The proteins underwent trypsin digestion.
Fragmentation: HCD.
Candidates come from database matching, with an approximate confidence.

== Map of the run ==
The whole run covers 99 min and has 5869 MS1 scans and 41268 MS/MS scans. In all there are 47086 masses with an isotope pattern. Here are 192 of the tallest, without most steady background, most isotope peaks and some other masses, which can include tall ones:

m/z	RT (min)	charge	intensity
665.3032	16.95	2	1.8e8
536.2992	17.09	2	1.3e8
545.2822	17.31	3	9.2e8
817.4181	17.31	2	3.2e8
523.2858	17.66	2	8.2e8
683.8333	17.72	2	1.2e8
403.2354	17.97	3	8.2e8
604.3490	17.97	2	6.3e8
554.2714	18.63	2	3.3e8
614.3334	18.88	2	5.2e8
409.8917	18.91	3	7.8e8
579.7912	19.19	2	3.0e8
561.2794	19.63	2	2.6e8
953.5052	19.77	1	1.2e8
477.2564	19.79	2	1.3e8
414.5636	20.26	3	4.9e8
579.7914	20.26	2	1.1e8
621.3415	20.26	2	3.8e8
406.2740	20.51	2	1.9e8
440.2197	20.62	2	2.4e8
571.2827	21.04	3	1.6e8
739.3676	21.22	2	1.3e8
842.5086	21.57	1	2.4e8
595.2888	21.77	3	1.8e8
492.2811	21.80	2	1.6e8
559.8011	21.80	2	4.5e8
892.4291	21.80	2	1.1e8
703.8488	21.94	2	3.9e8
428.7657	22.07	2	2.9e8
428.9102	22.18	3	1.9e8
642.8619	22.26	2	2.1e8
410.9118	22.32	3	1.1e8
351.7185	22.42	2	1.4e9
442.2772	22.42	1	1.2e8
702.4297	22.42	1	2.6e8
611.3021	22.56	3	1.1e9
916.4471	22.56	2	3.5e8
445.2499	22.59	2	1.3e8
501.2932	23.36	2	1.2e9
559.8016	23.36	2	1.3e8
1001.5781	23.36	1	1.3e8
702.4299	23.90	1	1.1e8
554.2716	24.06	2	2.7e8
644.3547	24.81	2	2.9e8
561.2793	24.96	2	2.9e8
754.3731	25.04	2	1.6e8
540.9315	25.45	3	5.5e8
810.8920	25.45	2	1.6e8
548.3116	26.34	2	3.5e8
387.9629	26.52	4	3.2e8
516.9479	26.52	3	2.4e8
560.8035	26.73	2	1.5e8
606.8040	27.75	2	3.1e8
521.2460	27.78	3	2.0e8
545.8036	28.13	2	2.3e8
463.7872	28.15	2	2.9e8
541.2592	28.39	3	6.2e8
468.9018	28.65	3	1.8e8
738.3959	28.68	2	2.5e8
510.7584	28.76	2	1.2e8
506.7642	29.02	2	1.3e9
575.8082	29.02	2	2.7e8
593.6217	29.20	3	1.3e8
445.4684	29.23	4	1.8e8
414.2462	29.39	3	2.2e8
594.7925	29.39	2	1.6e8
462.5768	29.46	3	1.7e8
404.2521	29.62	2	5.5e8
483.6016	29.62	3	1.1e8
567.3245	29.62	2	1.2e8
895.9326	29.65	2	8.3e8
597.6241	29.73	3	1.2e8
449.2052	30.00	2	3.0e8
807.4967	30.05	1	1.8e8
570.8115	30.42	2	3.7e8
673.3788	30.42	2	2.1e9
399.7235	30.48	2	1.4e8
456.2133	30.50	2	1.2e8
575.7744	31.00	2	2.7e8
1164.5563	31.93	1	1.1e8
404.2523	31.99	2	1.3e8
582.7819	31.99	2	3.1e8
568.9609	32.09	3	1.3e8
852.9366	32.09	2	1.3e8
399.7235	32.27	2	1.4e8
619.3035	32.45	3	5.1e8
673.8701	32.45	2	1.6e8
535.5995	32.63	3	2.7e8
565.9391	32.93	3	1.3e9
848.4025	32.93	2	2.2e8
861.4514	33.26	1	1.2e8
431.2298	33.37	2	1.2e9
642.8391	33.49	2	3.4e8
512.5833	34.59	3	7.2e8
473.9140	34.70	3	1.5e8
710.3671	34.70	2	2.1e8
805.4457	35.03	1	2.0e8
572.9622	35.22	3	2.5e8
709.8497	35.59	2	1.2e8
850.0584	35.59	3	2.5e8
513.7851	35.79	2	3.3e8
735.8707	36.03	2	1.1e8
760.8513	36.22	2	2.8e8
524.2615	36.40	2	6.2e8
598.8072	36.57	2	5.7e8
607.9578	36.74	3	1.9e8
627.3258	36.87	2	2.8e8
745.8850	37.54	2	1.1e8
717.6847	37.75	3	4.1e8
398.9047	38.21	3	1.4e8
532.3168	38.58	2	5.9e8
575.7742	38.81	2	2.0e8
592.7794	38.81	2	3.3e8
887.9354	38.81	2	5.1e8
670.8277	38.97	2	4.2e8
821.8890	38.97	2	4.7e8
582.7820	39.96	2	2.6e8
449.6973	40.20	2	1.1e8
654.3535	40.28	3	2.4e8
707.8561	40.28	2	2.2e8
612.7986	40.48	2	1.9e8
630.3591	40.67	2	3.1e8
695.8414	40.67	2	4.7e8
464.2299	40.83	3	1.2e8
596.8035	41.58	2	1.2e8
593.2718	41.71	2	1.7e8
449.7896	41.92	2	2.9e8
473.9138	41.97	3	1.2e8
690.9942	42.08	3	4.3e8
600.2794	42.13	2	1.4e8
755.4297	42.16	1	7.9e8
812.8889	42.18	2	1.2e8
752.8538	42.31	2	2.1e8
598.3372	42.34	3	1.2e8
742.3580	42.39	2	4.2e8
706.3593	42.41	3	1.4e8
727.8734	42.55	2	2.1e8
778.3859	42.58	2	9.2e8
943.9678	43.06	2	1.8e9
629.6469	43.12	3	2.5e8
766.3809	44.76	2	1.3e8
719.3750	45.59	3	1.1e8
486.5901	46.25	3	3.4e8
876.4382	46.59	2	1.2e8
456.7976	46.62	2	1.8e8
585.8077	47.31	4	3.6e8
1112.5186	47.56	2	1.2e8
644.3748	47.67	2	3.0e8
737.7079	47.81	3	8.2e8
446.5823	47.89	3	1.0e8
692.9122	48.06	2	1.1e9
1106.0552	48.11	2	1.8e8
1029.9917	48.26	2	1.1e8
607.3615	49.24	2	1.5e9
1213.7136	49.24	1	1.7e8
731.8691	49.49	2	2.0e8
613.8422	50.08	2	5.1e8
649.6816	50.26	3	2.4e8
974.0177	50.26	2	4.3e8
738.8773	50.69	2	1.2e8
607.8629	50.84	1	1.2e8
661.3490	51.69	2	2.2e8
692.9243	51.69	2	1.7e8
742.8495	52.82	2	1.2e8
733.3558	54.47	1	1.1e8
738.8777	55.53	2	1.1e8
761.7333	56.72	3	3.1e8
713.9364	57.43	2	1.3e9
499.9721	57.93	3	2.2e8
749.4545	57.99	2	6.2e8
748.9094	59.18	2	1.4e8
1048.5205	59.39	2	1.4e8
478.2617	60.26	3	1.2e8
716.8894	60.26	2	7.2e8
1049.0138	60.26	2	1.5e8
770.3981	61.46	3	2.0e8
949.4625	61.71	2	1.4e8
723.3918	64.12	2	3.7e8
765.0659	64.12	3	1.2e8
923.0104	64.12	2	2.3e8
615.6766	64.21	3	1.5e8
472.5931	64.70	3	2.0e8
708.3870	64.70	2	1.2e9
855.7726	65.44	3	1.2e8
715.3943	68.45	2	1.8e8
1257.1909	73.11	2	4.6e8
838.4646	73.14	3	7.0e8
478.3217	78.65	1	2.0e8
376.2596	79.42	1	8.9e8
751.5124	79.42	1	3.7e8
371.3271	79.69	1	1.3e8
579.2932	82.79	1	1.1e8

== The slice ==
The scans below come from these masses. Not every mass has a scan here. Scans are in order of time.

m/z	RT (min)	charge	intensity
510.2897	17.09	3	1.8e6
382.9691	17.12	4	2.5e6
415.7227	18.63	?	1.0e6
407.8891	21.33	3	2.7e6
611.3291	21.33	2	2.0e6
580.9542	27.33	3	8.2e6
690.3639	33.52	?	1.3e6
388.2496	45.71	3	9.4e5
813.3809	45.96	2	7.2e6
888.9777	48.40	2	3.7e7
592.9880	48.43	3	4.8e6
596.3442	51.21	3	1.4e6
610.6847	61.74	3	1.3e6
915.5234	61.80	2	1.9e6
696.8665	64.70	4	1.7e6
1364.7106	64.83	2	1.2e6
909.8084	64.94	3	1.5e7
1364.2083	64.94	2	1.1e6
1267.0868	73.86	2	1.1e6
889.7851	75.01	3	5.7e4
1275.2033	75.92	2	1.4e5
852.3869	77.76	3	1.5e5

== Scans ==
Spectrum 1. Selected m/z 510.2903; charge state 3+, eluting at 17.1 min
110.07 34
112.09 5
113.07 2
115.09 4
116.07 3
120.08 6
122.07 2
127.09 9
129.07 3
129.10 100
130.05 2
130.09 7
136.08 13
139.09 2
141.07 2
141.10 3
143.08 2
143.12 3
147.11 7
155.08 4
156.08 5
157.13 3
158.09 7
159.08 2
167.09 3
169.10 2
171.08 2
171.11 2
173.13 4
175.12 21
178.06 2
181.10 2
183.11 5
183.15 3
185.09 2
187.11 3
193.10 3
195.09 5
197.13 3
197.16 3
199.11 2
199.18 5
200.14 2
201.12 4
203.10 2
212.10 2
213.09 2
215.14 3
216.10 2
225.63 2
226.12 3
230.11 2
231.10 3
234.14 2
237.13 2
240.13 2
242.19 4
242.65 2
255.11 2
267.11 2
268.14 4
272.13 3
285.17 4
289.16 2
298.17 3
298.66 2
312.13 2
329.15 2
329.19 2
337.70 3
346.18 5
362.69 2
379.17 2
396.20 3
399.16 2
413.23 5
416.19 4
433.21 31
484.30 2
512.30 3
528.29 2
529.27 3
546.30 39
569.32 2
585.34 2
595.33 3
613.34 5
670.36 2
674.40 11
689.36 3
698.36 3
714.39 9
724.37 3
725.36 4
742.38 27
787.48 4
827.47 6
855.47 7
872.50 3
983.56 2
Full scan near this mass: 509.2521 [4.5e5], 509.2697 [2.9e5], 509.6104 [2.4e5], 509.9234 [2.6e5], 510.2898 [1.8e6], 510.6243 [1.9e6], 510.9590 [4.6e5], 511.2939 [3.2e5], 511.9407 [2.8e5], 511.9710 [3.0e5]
Putative peptide: QRQVTELKLSGNR
Estimated probability: 99%
Fragment matches: [(546.30, "y5"), (433.21, "y4"), (742.38, "b6"), (175.12, "y1"), (674.40, "y6"), (714.39, "a6"), (855.47, "b7"), (158.09, "y1-NH3"), (827.47, "a7"), (613.34, "b5"), (346.18, "y3"), (112.09, "imm. R-NH3"), (413.23, "b3"), (268.14, "b2-NH3"), (416.19, "y4-NH3"), (285.17, "b2"), (787.48, "y7"), (725.36, "b6-NH3"), (595.33, "b5-H2O"), (724.37, "b6-H2O"), (529.27, "y5-NH3"), (337.70, "y6 2+"), (272.13, "y2-NH3"), (298.17, "b5-H2O 2+"), (396.20, "b3-NH3"), (528.29, "y5-H2O"), (289.16, "y2"), (983.56, "b8"), (329.19, "y6-NH3 2+"), (329.15, "y3-NH3"), (585.34, "a5"), (362.69, "b6-H2O 2+"), (298.66, "b5-NH3 2+")]

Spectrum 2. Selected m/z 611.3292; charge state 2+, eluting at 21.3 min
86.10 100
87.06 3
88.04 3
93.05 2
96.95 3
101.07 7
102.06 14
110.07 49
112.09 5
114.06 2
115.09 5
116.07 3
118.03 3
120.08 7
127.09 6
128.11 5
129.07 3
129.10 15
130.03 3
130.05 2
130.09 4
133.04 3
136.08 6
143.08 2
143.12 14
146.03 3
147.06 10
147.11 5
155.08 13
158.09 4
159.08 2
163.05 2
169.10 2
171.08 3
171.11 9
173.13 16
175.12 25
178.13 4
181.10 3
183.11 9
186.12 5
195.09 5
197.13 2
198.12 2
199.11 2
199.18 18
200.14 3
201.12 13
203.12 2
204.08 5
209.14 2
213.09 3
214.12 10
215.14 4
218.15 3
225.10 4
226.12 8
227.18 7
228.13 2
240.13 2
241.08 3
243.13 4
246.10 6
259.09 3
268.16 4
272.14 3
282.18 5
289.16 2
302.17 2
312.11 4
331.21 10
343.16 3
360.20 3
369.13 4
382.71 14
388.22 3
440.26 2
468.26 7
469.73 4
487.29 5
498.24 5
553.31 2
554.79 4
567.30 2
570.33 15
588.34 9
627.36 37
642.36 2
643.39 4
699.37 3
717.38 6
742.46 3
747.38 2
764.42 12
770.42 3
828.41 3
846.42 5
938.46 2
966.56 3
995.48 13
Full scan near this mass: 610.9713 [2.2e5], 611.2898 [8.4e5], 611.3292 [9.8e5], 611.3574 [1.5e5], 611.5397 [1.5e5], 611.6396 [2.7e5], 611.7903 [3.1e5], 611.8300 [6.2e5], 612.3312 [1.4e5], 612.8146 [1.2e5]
Putative peptide: LLGC(pam)HGPLANR
Estimated probability: 90%
Fragment matches: [(86.10, "imm. L/I"), (110.07, "imm. H"), (627.36, "y6"), (175.12, "y1"), (199.18, "a2"), (570.33, "y5"), (382.71, "y7 2+"), (143.12, "internal-LG-CO"), (995.48, "y9"), (155.08, "internal-GP"), (764.42, "y7"), (171.11, "internal-LG"), (227.18, "b2"), (127.09, "internal-GP-CO"), (498.24, "y9 2+"), (282.18, "internal-PLA"), (195.09, "internal-HG"), (112.09, "imm. R-NH3"), (554.79, "y10 2+"), (312.11, "internal-C(pam)H"), (369.13, "internal-GC(pam)H"), (268.16, "internal-GPL"), (158.09, "y1-NH3"), (469.73, "y8 2+"), (360.20, "y3"), (87.06, "imm. N"), (272.14, "y2-NH3"), (289.16, "y2"), (938.46, "y8"), (553.31, "y5-NH3"), (747.38, "y7-NH3")]

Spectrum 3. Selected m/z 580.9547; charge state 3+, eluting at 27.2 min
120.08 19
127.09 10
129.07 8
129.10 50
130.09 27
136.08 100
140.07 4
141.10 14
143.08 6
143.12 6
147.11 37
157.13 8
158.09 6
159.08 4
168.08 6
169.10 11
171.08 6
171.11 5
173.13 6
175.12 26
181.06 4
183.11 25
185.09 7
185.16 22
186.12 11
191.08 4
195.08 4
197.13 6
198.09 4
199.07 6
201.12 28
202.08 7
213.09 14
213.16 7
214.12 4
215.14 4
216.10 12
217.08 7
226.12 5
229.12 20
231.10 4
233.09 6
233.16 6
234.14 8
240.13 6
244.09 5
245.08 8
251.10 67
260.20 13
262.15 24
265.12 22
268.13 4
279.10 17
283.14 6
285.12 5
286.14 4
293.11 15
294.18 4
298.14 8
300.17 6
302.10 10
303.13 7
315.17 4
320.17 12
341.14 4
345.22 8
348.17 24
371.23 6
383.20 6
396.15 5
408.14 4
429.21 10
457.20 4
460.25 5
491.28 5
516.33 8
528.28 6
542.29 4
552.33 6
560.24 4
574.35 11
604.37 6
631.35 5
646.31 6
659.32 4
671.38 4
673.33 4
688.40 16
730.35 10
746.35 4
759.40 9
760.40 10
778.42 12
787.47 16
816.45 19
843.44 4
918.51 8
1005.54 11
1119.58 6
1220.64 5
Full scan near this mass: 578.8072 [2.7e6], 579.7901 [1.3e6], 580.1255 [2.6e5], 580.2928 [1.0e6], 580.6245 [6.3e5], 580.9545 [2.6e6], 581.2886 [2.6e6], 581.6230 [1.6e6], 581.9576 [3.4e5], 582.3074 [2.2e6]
Putative peptide: IDYETNSMVNK(cam)EIK
Estimated probability: 70%
Fragment matches: [(136.08, "imm. Y"), (129.10, "y1-H2O"), (147.11, "y1"), (201.12, "a2"), (130.09, "y1-NH3"), (229.12, "b2"), (688.40, "y5"), (787.47, "y6"), (260.20, "y2"), (574.35, "y4"), (1005.54, "y8"), (429.21, "internal-NK(cam)E"), (918.51, "y7"), (303.13, "internal-TNS"), (528.28, "internal-VNK(cam)E"), (371.23, "y3-H2O"), (1119.58, "y9"), (1220.64, "y10"), (285.12, "internal-TNS-H2O"), (408.14, "internal-DYE"), (671.38, "y5-NH3"), (542.29, "internal-NK(cam)EI")]

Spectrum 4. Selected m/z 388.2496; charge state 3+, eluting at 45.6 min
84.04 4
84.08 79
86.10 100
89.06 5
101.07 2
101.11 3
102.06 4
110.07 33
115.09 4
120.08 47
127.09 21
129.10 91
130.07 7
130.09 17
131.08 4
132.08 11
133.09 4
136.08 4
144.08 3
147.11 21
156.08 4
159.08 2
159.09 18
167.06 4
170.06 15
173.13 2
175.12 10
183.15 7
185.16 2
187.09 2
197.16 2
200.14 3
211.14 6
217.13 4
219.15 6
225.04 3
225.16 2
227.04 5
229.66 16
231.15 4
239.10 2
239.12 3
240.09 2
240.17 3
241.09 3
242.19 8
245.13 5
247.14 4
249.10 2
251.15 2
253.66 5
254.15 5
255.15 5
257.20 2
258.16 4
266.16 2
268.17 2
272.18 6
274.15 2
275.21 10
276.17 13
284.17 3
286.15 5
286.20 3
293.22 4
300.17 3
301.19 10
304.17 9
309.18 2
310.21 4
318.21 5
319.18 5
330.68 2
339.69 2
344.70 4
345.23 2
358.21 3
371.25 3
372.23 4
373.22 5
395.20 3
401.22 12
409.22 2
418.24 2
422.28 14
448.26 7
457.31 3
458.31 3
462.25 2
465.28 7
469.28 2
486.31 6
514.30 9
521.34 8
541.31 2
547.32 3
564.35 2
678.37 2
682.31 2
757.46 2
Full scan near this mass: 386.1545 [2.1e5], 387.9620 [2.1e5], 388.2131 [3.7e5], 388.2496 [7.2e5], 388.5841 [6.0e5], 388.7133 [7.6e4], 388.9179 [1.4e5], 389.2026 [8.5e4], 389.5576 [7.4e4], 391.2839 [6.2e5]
Putative peptide: IKFPLVFK(carb)K
Estimated probability: 75%
Fragment matches: [(86.10, "imm. L/I"), (129.10, "y1-H2O"), (84.08, "imm. K-NH3"), (120.08, "imm. F"), (147.11, "y1"), (130.09, "y1-NH3"), (301.19, "y2-NH3"), (242.19, "b2"), (448.26, "y3-NH3"), (465.28, "y3"), (486.31, "b4"), (318.21, "y2"), (373.22, "internal-KFP"), (372.23, "b3-NH3"), (310.21, "internal-PLV"), (371.25, "b3-H2O"), (547.32, "y4-NH3"), (101.11, "imm. K"), (358.21, "internal-FPL"), (458.31, "a4"), (418.24, "internal-VFK(carb)"), (564.35, "y4"), (757.46, "y6-NH3"), (469.28, "b4-NH3"), (225.16, "b2-NH3")]

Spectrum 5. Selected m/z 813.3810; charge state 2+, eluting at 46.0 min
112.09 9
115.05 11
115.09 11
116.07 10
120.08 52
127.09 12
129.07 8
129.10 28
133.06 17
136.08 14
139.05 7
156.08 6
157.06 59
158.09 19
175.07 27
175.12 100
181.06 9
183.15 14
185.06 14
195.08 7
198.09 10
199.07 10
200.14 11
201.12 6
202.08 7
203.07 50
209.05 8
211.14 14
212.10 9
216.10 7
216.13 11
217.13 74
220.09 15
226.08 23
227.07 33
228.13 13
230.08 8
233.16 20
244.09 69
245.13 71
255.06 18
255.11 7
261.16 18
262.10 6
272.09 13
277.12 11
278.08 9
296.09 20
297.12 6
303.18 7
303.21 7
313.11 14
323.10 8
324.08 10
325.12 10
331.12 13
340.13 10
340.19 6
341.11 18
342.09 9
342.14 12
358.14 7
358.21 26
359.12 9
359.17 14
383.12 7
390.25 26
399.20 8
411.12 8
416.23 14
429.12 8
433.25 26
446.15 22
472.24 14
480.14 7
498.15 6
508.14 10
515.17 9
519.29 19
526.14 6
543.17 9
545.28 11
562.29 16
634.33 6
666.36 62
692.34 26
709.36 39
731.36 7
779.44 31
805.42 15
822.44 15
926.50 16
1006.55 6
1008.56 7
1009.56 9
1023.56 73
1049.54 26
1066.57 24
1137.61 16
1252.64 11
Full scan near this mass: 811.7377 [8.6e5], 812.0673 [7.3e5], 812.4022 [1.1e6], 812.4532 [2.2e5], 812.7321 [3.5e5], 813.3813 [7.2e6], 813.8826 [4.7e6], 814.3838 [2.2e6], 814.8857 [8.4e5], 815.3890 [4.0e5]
Putative peptide: unidentified

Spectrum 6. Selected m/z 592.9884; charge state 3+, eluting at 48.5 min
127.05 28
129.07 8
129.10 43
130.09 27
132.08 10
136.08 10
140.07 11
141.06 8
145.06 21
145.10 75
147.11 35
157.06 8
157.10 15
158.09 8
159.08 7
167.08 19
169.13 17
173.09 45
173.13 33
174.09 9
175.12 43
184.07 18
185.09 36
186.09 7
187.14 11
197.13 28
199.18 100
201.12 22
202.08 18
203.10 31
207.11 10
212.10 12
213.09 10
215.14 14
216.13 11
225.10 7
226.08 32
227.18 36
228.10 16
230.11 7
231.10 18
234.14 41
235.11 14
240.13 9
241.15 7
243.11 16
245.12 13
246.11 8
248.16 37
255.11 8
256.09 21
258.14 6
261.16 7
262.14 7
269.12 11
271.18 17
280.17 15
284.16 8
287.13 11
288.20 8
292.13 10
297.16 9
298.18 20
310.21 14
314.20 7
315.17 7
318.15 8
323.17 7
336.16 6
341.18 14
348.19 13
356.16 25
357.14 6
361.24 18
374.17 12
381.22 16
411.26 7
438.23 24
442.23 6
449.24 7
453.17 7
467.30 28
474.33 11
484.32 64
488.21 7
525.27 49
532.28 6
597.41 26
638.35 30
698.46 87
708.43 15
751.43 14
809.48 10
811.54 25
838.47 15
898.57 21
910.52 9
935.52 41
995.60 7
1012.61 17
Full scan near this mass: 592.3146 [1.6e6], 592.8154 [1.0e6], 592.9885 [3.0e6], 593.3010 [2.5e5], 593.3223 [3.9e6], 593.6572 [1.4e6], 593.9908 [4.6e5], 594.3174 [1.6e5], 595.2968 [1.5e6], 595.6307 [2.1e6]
Putative peptide: LLSGTQNQPSLLSGFSK
Estimated probability: 99%
Fragment matches: [(199.18, "a2"), (525.27, "y5"), (129.10, "y1-H2O"), (234.14, "y2"), (935.52, "y9"), (227.18, "b2"), (147.11, "y1"), (638.35, "y6"), (130.09, "y1-NH3"), (438.23, "y4"), (298.18, "internal-PSL"), (228.10, "internal-SGT-H2O"), (381.22, "y3"), (838.47, "y8"), (280.17, "internal-PSL-H2O"), (751.43, "y7"), (374.17, "internal-SGTQ"), (216.13, "y2-H2O"), (269.12, "internal-GTQ-H2O"), (287.13, "internal-GTQ"), (292.13, "internal-SGF"), (240.13, "internal-LSG-H2O"), (246.11, "internal-SGT"), (314.20, "b3"), (411.26, "internal-PSLL"), (258.14, "internal-LSG")]

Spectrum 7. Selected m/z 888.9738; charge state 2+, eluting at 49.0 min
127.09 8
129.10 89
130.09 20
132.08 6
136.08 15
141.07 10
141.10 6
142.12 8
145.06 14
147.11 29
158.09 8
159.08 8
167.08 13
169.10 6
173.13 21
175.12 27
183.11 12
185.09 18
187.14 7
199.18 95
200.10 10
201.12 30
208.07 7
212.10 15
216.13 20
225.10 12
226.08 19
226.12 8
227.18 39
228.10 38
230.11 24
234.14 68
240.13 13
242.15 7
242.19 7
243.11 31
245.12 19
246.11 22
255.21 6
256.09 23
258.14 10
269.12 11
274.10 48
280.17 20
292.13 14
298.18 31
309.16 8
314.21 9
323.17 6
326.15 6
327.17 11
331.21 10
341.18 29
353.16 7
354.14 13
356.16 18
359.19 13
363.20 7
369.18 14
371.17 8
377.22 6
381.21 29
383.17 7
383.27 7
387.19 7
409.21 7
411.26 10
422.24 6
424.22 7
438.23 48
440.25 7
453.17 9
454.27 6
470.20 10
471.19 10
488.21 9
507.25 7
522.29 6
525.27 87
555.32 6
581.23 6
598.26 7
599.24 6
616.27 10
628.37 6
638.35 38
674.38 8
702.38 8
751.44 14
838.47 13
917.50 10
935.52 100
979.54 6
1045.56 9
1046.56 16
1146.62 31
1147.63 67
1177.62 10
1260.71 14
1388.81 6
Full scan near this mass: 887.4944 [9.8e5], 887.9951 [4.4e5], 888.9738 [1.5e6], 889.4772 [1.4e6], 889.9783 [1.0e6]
Same neutral mass as scan 6, at another charge and at about the same time. Shared peaks include that scan's y2, y3, y4, y5, y6, y7, y8 and y9.
Putative peptide: LLSGTQNQPSLLSGFSK
Estimated probability: 90%
Fragment matches: [(935.52, "y9"), (199.18, "a2"), (129.10, "y1-H2O"), (525.27, "y5"), (234.14, "y2"), (438.23, "y4"), (227.18, "b2"), (638.35, "y6"), (228.10, "internal-SGT-H2O"), (298.18, "internal-PSL"), (147.11, "y1"), (381.21, "y3"), (246.11, "internal-SGT"), (280.17, "internal-PSL-H2O"), (216.13, "y2-H2O"), (130.09, "y1-NH3"), (1046.56, "y10-NH3"), (292.13, "internal-SGF"), (751.44, "y7"), (240.13, "internal-LSG-H2O"), (838.47, "y8"), (359.19, "internal-LSGT"), (258.14, "internal-LSG"), (411.26, "internal-PSLL"), (917.50, "y9-H2O"), (1177.62, "y11"), (1045.56, "y10-H2O"), (314.21, "b3"), (371.17, "internal-QNQ"), (507.25, "y5-H2O"), (363.20, "y3-H2O"), (555.32, "internal-PSLLSG"), (454.27, "b5-H2O")]

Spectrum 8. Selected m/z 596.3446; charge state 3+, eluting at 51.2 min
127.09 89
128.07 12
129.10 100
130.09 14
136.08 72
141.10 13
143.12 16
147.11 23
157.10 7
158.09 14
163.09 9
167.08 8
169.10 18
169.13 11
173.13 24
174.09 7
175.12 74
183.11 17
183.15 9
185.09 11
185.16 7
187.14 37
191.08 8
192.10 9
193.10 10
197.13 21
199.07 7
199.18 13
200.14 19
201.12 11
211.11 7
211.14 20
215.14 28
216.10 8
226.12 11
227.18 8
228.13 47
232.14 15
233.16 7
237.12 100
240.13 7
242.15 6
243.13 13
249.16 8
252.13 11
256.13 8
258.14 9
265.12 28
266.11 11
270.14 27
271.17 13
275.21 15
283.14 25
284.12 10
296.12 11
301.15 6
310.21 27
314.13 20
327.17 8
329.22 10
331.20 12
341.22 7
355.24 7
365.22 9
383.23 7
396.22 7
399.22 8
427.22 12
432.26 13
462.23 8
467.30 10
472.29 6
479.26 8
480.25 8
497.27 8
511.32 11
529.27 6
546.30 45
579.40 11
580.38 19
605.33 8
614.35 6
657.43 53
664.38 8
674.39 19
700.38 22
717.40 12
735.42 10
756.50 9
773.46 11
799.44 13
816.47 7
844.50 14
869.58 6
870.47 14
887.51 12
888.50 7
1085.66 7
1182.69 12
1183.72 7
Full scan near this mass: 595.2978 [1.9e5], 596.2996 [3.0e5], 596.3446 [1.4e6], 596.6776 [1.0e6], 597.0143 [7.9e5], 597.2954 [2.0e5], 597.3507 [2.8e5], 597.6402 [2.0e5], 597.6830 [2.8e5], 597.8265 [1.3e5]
Putative peptide: TYLNLPSEIVPATLKK
Estimated probability: 90%
Fragment matches: [(237.12, "a2"), (129.10, "y1-H2O"), (136.08, "imm. Y"), (657.43, "y6"), (265.12, "b2"), (270.14, "internal-PAT"), (310.21, "internal-IVP"), (147.11, "y1"), (314.13, "internal-PSE"), (275.21, "y2"), (130.09, "y1-NH3"), (427.22, "internal-LPSE"), (252.13, "internal-PAT-H2O"), (296.12, "internal-PSE-H2O"), (511.32, "internal-PATLK"), (329.22, "y6 2+"), (756.50, "y7"), (605.33, "b5"), (383.23, "internal-PATL"), (1085.66, "y10"), (341.22, "internal-LNL"), (869.58, "y8")]

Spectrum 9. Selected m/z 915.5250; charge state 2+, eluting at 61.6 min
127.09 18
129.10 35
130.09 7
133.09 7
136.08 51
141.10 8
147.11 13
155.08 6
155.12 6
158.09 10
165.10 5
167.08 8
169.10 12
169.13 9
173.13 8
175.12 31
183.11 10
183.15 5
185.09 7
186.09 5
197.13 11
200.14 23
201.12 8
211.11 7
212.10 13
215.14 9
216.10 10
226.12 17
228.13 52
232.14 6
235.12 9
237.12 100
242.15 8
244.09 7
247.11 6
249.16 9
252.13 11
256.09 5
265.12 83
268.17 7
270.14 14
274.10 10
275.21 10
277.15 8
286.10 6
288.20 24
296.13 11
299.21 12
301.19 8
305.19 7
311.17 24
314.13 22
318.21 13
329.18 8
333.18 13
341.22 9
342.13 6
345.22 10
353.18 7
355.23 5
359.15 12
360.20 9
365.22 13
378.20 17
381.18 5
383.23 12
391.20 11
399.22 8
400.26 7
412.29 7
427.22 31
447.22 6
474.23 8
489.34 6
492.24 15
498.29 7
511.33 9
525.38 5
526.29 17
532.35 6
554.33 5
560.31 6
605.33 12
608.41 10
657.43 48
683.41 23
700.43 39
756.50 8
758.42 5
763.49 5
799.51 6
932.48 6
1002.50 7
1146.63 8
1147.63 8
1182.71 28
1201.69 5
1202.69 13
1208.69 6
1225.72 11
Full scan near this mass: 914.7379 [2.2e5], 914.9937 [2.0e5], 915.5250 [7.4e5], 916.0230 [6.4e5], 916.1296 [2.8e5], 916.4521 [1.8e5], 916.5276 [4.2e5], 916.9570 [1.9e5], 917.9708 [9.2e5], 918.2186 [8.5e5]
Relative to scan 8, the neutral mass is about 43.02 Da heavier. Recurring here: that scan's b2, b5 and y1. Moved by the same mass: scan 8's y7 to 799.51.
Putative peptide: TYLNLPSEIVPATLK(carb)K
Estimated probability: 90%
Fragment matches: [(237.12, "a2"), (265.12, "b2"), (136.08, "imm. Y"), (700.43, "y6"), (129.10, "y1-H2O"), (427.22, "internal-LPSE"), (683.41, "y6-NH3"), (314.13, "internal-PSE"), (526.29, "internal-PSEIV"), (378.20, "b3"), (492.24, "b4"), (270.14, "internal-PAT"), (318.21, "y2"), (147.11, "y1"), (383.23, "internal-PATL"), (605.33, "b5"), (391.20, "internal-YLN"), (296.13, "internal-PSE-H2O"), (252.13, "internal-PAT-H2O"), (1225.72, "y11"), (341.22, "internal-LNL"), (360.20, "b3-H2O"), (474.23, "b4-H2O"), (301.19, "y2-NH3"), (130.09, "y1-NH3"), (268.17, "internal-VPA"), (1208.69, "y11-NH3"), (532.35, "y4"), (247.11, "b2-H2O"), (799.51, "y7"), (554.33, "internal-PATLK(carb)")]

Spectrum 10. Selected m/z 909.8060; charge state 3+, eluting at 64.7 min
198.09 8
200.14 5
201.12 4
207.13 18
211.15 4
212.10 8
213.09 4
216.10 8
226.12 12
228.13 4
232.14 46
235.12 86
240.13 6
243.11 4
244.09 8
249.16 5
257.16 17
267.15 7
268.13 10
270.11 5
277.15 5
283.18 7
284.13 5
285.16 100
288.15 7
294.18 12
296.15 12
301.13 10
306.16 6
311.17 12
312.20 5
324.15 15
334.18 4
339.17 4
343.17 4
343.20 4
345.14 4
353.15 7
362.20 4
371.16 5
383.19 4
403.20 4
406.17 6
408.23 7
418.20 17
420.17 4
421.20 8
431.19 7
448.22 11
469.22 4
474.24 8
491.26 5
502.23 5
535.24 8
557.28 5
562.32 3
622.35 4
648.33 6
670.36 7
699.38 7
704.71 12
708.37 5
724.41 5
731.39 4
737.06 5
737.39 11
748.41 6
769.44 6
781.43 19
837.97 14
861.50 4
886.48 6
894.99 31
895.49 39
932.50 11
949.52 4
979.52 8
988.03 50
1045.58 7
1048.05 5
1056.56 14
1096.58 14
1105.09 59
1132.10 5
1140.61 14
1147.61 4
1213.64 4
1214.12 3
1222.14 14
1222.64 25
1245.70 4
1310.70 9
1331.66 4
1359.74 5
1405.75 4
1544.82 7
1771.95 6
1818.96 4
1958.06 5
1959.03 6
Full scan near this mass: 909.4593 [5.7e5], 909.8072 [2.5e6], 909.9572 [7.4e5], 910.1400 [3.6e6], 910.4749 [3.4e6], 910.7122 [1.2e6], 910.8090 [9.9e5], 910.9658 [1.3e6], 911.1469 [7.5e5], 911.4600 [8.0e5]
Putative peptide: NGIYAPHWNINANSLLYVIRGEGR
Estimated probability: 99%
Fragment matches: [(285.16, "b3"), (235.12, "internal-PH"), (1105.09, "y19 2+"), (988.03, "y17 2+"), (232.14, "y2"), (895.49, "y16 2+ isotope"), (894.99, "y16 2+"), (1222.64, "y21 2+ isotope"), (781.43, "y14 2+"), (207.13, "internal-PH-CO"), (257.16, "a3"), (418.20, "y4"), (324.15, "internal-HW"), (1096.58, "y19-NH3 2+"), (1222.14, "y21 2+"), (1140.61, "y20 2+"), (1056.56, "y18 2+"), (837.97, "y15 2+"), (296.15, "internal-HW-CO"), (448.22, "b4"), (932.50, "y8-NH3"), (268.13, "b3-NH3"), (301.13, "internal-WN"), (244.09, "internal-GEG"), (979.52, "y17-NH3 2+"), (421.20, "internal-PHW"), (535.24, "internal-PHWN"), (1544.82, "y14-NH3"), (1045.58, "y9-NH3"), (670.36, "y6-NH3"), (267.15, "b3-H2O"), (431.19, "b4-NH3"), (886.48, "y16-NH3 2+"), (1771.95, "y16-NH3"), (648.33, "internal-PHWNI"), (306.16, "internal-APH"), (557.28, "y5-NH3"), (277.15, "internal-IY"), (724.41, "y13 2+"), (502.23, "b5-NH3"), (1359.74, "y12-NH3"), (1132.10, "y20-NH3 2+"), (200.14, "internal-NI-CO"), (1048.05, "y18-NH3 2+"), (249.16, "internal-IY-CO"), (228.13, "internal-NI"), (469.22, "internal-YAPH"), (334.18, "internal-GIY"), (1245.70, "y11-NH3"), (201.12, "internal-SL"), (343.17, "y3-H2O"), (949.52, "y8")]

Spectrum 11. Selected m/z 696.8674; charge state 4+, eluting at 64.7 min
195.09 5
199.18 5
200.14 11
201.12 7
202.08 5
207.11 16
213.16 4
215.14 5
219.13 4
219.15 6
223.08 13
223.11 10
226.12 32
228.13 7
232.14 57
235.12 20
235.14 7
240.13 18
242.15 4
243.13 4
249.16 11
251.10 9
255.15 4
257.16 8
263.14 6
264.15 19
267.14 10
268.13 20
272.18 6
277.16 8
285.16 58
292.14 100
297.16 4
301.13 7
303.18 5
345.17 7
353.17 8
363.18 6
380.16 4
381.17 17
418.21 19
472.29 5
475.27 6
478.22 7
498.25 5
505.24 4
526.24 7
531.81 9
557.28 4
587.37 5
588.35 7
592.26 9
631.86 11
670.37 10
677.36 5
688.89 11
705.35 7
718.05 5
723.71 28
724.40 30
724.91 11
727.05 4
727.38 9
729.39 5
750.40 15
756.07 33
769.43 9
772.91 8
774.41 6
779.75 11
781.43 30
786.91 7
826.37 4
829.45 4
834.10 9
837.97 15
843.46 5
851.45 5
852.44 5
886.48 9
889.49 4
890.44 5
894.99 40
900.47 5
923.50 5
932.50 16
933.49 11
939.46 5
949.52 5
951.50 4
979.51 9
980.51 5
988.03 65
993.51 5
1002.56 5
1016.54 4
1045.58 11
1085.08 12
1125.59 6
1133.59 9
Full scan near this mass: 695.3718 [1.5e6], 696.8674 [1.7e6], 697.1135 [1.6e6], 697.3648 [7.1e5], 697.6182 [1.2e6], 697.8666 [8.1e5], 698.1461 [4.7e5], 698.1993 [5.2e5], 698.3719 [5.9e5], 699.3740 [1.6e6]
Putative peptide: NGIYAPH(cam)WNINANSLLYVIRGEGR
Estimated probability: 40%
Fragment matches: [(292.14, "internal-PH(cam)"), (988.03, "y17 2+"), (285.16, "b3"), (232.14, "y2"), (894.99, "y16 2+"), (756.07, "y19 3+"), (781.43, "y14 2+"), (723.71, "y18 3+"), (268.13, "b3-NH3"), (418.21, "y4"), (264.15, "internal-PH(cam)-CO"), (381.17, "internal-H(cam)W"), (932.50, "y8-NH3"), (837.97, "y15 2+"), (1085.08, "y18 2+"), (200.14, "internal-NI-CO"), (779.75, "y20 3+"), (249.16, "internal-IY-CO"), (1045.58, "y9-NH3"), (631.86, "y11 2+"), (688.89, "y12 2+"), (267.14, "b3-H2O"), (670.37, "y6-NH3"), (834.10, "y21 3+"), (886.48, "y16-NH3 2+"), (531.81, "y9 2+"), (769.43, "y7-NH3"), (592.26, "internal-PH(cam)WN"), (1133.59, "y19 2+"), (979.51, "y17-NH3 2+"), (353.17, "internal-H(cam)W-CO"), (772.91, "y14-NH3 2+"), (257.16, "a3"), (277.16, "internal-IY"), (301.13, "internal-WN"), (478.22, "internal-PH(cam)W"), (705.35, "internal-PH(cam)WNI"), (228.13, "internal-NI"), (526.24, "internal-YAPH(cam)"), (201.12, "internal-SL"), (588.35, "y10 2+"), (235.14, "internal-YV-CO"), (263.14, "internal-YV"), (363.18, "internal-APH(cam)"), (475.27, "y8 2+"), (202.08, "internal-NS"), (949.52, "y8"), (557.28, "y5-NH3"), (213.16, "internal-VI"), (829.45, "y15-NH3 2+")]

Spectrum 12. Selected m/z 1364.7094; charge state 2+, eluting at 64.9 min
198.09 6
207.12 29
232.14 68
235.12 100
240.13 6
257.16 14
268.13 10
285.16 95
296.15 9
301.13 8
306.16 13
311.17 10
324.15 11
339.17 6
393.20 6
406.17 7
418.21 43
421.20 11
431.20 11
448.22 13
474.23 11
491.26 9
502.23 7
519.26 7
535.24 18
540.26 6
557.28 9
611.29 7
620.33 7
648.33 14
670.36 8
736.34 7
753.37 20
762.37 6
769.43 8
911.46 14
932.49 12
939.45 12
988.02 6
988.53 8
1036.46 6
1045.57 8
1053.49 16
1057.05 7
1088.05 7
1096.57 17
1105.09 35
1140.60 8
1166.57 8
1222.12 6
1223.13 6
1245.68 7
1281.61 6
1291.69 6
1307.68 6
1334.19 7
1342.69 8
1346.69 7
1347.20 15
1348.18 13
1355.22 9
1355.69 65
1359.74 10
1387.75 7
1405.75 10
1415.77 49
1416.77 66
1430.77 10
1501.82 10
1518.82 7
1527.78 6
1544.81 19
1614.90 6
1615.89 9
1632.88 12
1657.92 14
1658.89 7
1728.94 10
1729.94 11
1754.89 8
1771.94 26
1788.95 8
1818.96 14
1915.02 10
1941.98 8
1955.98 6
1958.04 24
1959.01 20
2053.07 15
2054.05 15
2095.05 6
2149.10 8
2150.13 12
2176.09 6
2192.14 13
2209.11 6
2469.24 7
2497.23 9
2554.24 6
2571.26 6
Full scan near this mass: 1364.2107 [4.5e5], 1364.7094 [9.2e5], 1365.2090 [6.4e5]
Putative peptide: NGIYAPHWNINANSLLYVIRGEGR with an M+1 precursor
Estimated probability: 90%
Fragment matches: [(235.12, "internal-PH"), (285.16, "b3"), (232.14, "y2"), (1355.69, "precursor-NH3 2+"), (418.21, "y4"), (1105.09, "y19 2+"), (207.12, "internal-PH-CO"), (1771.94, "y16-NH3"), (1958.04, "y17-NH3"), (753.37, "b7"), (1544.81, "y14-NH3"), (535.24, "internal-PHWN"), (1096.57, "y19-NH3 2+"), (1053.49, "b9"), (1657.92, "y15-NH3"), (648.33, "internal-PHWNI"), (911.46, "a8"), (257.16, "a3"), (2192.14, "y19-NH3"), (448.22, "b4"), (306.16, "internal-APH"), (932.49, "y8-NH3"), (939.45, "b8"), (421.20, "internal-PHW"), (431.20, "b4-NH3"), (324.15, "internal-HW"), (1430.77, "y13-NH3"), (268.13, "b3-NH3"), (1359.74, "y12-NH3"), (557.28, "y5-NH3"), (491.26, "a5"), (296.15, "internal-HW-CO"), (1355.22, "precursor-H2O 2+"), (1045.57, "y9-NH3"), (1166.57, "b10"), (769.43, "y7-NH3"), (1140.60, "y20 2+"), (670.36, "y6-NH3"), (301.13, "internal-WN"), (1788.95, "y16"), (1941.98, "b17"), (988.53, "y17 2+ isotope"), (736.34, "b7-NH3"), (519.26, "b5"), (502.23, "b5-NH3"), (1245.68, "y11-NH3"), (762.37, "internal-PHWNIN"), (1036.46, "b9-NH3"), (988.02, "y17 2+"), (1222.12, "y21 2+"), (2095.05, "y18-NH3")]

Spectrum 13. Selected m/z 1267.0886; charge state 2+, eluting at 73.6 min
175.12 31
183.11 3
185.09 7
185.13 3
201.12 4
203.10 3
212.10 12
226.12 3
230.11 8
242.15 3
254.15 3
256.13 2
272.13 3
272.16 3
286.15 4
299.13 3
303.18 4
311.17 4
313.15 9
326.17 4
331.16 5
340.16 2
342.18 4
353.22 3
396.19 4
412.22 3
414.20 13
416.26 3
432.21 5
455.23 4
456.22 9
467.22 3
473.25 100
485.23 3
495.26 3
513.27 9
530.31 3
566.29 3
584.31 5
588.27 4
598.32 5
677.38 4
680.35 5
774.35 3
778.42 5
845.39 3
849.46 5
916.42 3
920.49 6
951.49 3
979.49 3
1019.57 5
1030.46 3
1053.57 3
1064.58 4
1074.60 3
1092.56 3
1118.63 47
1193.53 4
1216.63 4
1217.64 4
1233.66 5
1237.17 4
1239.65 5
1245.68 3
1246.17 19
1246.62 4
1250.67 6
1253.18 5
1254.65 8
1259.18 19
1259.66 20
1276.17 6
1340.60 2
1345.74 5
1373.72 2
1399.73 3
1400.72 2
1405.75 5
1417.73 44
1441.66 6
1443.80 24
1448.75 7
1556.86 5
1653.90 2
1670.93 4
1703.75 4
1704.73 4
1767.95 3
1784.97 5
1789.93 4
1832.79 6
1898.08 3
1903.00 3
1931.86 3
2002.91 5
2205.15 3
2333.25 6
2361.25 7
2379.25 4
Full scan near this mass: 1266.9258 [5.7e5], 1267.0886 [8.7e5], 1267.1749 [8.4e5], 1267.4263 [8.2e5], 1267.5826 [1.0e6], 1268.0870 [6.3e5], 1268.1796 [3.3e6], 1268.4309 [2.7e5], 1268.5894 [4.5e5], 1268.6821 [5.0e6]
Putative peptide: TTQTVAVEFDTFYNAAWDPSNR
Estimated probability: 99%
Fragment matches: [(473.25, "y4"), (175.12, "y1"), (414.20, "b4-H2O"), (513.27, "b5-H2O"), (313.15, "b3-H2O"), (456.22, "y4-NH3"), (185.09, "b2-H2O"), (1441.66, "y12"), (1832.79, "y15"), (432.21, "b4"), (584.31, "b6-H2O"), (2002.91, "y17"), (331.16, "b3"), (1703.75, "y14"), (455.23, "y4-H2O"), (1193.53, "y10"), (588.27, "y5"), (254.15, "internal-TVA-H2O"), (299.13, "internal-PSN"), (1931.86, "y16"), (272.13, "y2-NH3"), (916.42, "y8"), (774.35, "y6"), (272.16, "internal-TVA"), (845.39, "y7"), (1030.46, "y9"), (203.10, "b2"), (1340.60, "y11")]

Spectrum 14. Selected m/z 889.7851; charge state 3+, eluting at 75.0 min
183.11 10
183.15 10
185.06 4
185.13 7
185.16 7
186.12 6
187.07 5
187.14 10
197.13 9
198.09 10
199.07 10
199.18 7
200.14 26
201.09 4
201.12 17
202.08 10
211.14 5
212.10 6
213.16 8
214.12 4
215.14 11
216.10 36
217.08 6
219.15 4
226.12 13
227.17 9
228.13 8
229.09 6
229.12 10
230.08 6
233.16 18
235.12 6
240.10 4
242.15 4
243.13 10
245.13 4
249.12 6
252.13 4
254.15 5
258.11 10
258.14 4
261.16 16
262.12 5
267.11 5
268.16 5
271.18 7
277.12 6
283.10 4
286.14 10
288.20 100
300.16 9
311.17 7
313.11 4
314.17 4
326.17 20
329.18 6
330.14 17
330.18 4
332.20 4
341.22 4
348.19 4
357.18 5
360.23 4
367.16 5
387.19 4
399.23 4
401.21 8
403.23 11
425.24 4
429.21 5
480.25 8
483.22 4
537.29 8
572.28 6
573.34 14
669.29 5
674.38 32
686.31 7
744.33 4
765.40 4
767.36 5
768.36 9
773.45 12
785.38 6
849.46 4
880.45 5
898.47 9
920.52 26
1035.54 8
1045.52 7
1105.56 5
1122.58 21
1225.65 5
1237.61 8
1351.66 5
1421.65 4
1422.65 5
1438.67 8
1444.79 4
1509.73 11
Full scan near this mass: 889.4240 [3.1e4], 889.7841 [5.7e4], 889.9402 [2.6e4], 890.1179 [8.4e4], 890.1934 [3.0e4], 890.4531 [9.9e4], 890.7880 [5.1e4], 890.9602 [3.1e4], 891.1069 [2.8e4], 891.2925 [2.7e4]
Putative peptide: TNNVADAVLFLASNDSDFVTGLDLR
Estimated probability: 90%
Fragment matches: [(288.20, "y2"), (216.10, "b2"), (674.38, "y6"), (920.52, "y8"), (1122.58, "y10"), (233.16, "internal-LF-CO"), (330.14, "b3"), (201.12, "internal-VT"), (261.16, "internal-LF"), (573.34, "y5"), (773.45, "y7"), (1509.73, "y14"), (403.23, "y3"), (199.07, "b2-NH3"), (202.08, "internal-SN"), (286.14, "internal-VAD"), (183.11, "internal-VT-H2O"), (229.12, "internal-LD"), (258.11, "internal-ADA"), (198.09, "b2-H2O"), (768.36, "b8-NH3"), (898.47, "b9"), (1438.67, "y13"), (1035.54, "y9"), (1237.61, "y11"), (401.21, "a4"), (213.16, "internal-VL"), (185.13, "internal-LA"), (686.31, "b7"), (1045.52, "b10"), (185.16, "internal-VL-CO"), (271.18, "y2-NH3"), (230.08, "internal-ND"), (186.12, "internal-NV-CO"), (785.38, "b8"), (229.09, "internal-NN"), (329.18, "y6-NH3 2+"), (1105.56, "y10-NH3"), (187.07, "internal-AD"), (767.36, "b8-H2O"), (1351.66, "y12"), (669.29, "b7-NH3"), (429.21, "b4"), (1422.65, "y13-NH3 isotope"), (357.18, "internal-VADA"), (880.45, "b9-H2O"), (387.19, "internal-TGLD"), (399.23, "internal-DAVL"), (360.23, "internal-VLF"), (330.18, "internal-FVT-H2O"), (313.11, "b3-NH3"), (332.20, "internal-FLA"), (483.22, "b5-NH3"), (348.19, "internal-FVT"), (214.12, "internal-NV"), (1421.65, "y13-NH3"), (258.14, "internal-VTG")]

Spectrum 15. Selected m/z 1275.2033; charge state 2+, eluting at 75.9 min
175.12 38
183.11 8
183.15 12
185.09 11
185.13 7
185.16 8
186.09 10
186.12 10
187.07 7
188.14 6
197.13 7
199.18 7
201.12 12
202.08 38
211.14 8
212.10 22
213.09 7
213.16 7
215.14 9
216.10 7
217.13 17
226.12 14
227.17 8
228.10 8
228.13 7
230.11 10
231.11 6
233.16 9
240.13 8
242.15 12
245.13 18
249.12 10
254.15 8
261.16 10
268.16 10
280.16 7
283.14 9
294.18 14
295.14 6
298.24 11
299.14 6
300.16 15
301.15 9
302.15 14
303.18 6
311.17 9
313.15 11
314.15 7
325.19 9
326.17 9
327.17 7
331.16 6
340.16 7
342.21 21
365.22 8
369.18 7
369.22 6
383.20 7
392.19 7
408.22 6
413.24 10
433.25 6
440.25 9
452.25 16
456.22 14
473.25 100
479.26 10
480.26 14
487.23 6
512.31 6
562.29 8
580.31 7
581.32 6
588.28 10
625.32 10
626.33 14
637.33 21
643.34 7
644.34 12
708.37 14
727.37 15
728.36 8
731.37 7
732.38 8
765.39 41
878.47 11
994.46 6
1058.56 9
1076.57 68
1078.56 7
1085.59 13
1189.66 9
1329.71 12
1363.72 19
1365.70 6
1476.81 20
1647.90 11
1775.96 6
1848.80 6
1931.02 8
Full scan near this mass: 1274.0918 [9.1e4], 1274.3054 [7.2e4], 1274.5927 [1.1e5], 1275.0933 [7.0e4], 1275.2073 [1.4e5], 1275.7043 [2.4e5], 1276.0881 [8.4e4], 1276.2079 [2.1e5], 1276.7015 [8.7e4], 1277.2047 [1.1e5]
Putative peptide: LGK(carb)ATFLEGIISSLPTLGAGQSAFK
Estimated probability: 90%
Fragment matches: [(1076.57, "y11"), (765.39, "y8"), (637.33, "y6"), (342.21, "b3"), (1476.81, "y15"), (1363.72, "y14"), (452.25, "y4"), (300.16, "internal-LEG"), (708.37, "y7"), (294.18, "y2"), (242.15, "internal-LGA"), (644.34, "b6-NH3"), (878.47, "y9"), (186.09, "internal-GAG"), (1189.66, "y12"), (325.19, "b3-NH3"), (1058.56, "y11-H2O"), (365.22, "y3"), (580.31, "y5"), (369.22, "internal-PTLG"), (433.25, "internal-ATFL"), (1775.96, "y18")]

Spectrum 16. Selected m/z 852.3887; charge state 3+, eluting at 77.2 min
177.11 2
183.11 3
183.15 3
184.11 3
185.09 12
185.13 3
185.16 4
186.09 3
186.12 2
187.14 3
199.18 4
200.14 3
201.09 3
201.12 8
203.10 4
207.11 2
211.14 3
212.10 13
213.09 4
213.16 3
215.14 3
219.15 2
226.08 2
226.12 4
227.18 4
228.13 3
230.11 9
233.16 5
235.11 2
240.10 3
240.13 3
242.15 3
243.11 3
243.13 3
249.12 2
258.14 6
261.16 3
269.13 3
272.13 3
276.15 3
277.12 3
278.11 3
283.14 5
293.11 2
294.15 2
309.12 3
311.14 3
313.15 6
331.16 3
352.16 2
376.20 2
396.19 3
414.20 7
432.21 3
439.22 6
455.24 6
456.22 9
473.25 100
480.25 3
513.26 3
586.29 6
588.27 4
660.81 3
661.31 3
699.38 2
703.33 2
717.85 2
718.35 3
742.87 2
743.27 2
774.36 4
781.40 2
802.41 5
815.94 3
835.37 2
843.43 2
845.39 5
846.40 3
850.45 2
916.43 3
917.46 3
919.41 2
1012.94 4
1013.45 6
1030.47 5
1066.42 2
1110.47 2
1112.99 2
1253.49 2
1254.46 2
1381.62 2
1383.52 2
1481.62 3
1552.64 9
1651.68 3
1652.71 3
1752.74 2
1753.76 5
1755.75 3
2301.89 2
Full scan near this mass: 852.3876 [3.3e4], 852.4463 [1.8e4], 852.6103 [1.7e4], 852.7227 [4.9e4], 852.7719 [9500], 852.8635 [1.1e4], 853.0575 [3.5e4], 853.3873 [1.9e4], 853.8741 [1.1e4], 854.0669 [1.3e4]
Relative to scan 13, the neutral mass is about 21.98 Da heavier. Shared peaks include scan 13's b3, b4, y4, y5, y6, y7, y8 and y9.
Putative peptide: TTQTVAVEFDTFYNAAWDPSNR with a sodium ion in place of a proton (+21.982 Da) (unlocalised)
Estimated probability: 90%
Fragment matches: [(473.25, "y4"), (212.10, "internal-TQ-H2O"), (185.09, "b2-H2O"), (456.22, "y4-NH3"), (230.11, "internal-TQ"), (201.12, "internal-TV"), (414.20, "b4-H2O"), (313.15, "b3-H2O"), (1013.45, "y9-NH3"), (455.24, "y4-H2O"), (283.14, "internal-FY-CO"), (845.39, "y7"), (1030.47, "y9"), (213.09, "internal-DP"), (588.27, "y5"), (203.10, "b2"), (774.36, "y6"), (1012.94, "y17 2+"), (183.11, "internal-TV-H2O"), (513.26, "b5-H2O"), (272.13, "y2-NH3"), (186.09, "internal-NA"), (311.14, "internal-FY"), (916.43, "y8"), (432.21, "b4"), (278.11, "internal-YN"), (331.16, "b3"), (249.12, "internal-TF"), (1112.99, "y19 2+"), (376.20, "y3"), (835.37, "b8-NH3")]

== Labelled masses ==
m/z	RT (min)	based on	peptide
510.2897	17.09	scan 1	QRQVTELKLSGNR
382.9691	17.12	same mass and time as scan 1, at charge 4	QRQVTELKLSGNR
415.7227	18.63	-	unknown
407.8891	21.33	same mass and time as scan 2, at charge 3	LLGC(pam)HGPLANR
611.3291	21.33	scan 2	LLGC(pam)HGPLANR
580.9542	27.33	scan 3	IDYETNSMVNK(cam)EIK (uncertain)
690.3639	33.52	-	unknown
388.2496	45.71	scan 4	IKFPLVFK(carb)K (uncertain)
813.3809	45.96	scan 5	unknown
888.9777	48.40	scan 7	LLSGTQNQPSLLSGFSK
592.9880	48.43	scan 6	LLSGTQNQPSLLSGFSK
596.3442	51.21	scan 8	TYLNLPSEIVPATLKK
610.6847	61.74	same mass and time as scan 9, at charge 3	TYLNLPSEIVPATLK(carb)K
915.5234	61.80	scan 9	TYLNLPSEIVPATLK(carb)K
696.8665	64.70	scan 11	NGIYAPH(cam)WNINANSLLYVIRGEGR (only a guess)
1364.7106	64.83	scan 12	NGIYAPHWNINANSLLYVIRGEGR with an M+1 precursor
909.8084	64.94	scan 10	NGIYAPHWNINANSLLYVIRGEGR
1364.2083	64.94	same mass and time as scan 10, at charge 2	NGIYAPHWNINANSLLYVIRGEGR
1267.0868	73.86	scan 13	TTQTVAVEFDTFYNAAWDPSNR
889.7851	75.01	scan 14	TNNVADAVLFLASNDSDFVTGLDLR
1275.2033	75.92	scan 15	LGK(carb)ATFLEGIISSLPTLGAGQSAFK
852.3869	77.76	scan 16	TTQTVAVEFDTFYNAAWDPSNR with a sodium ion in place of a proton (+21.982 Da) (unlocalised)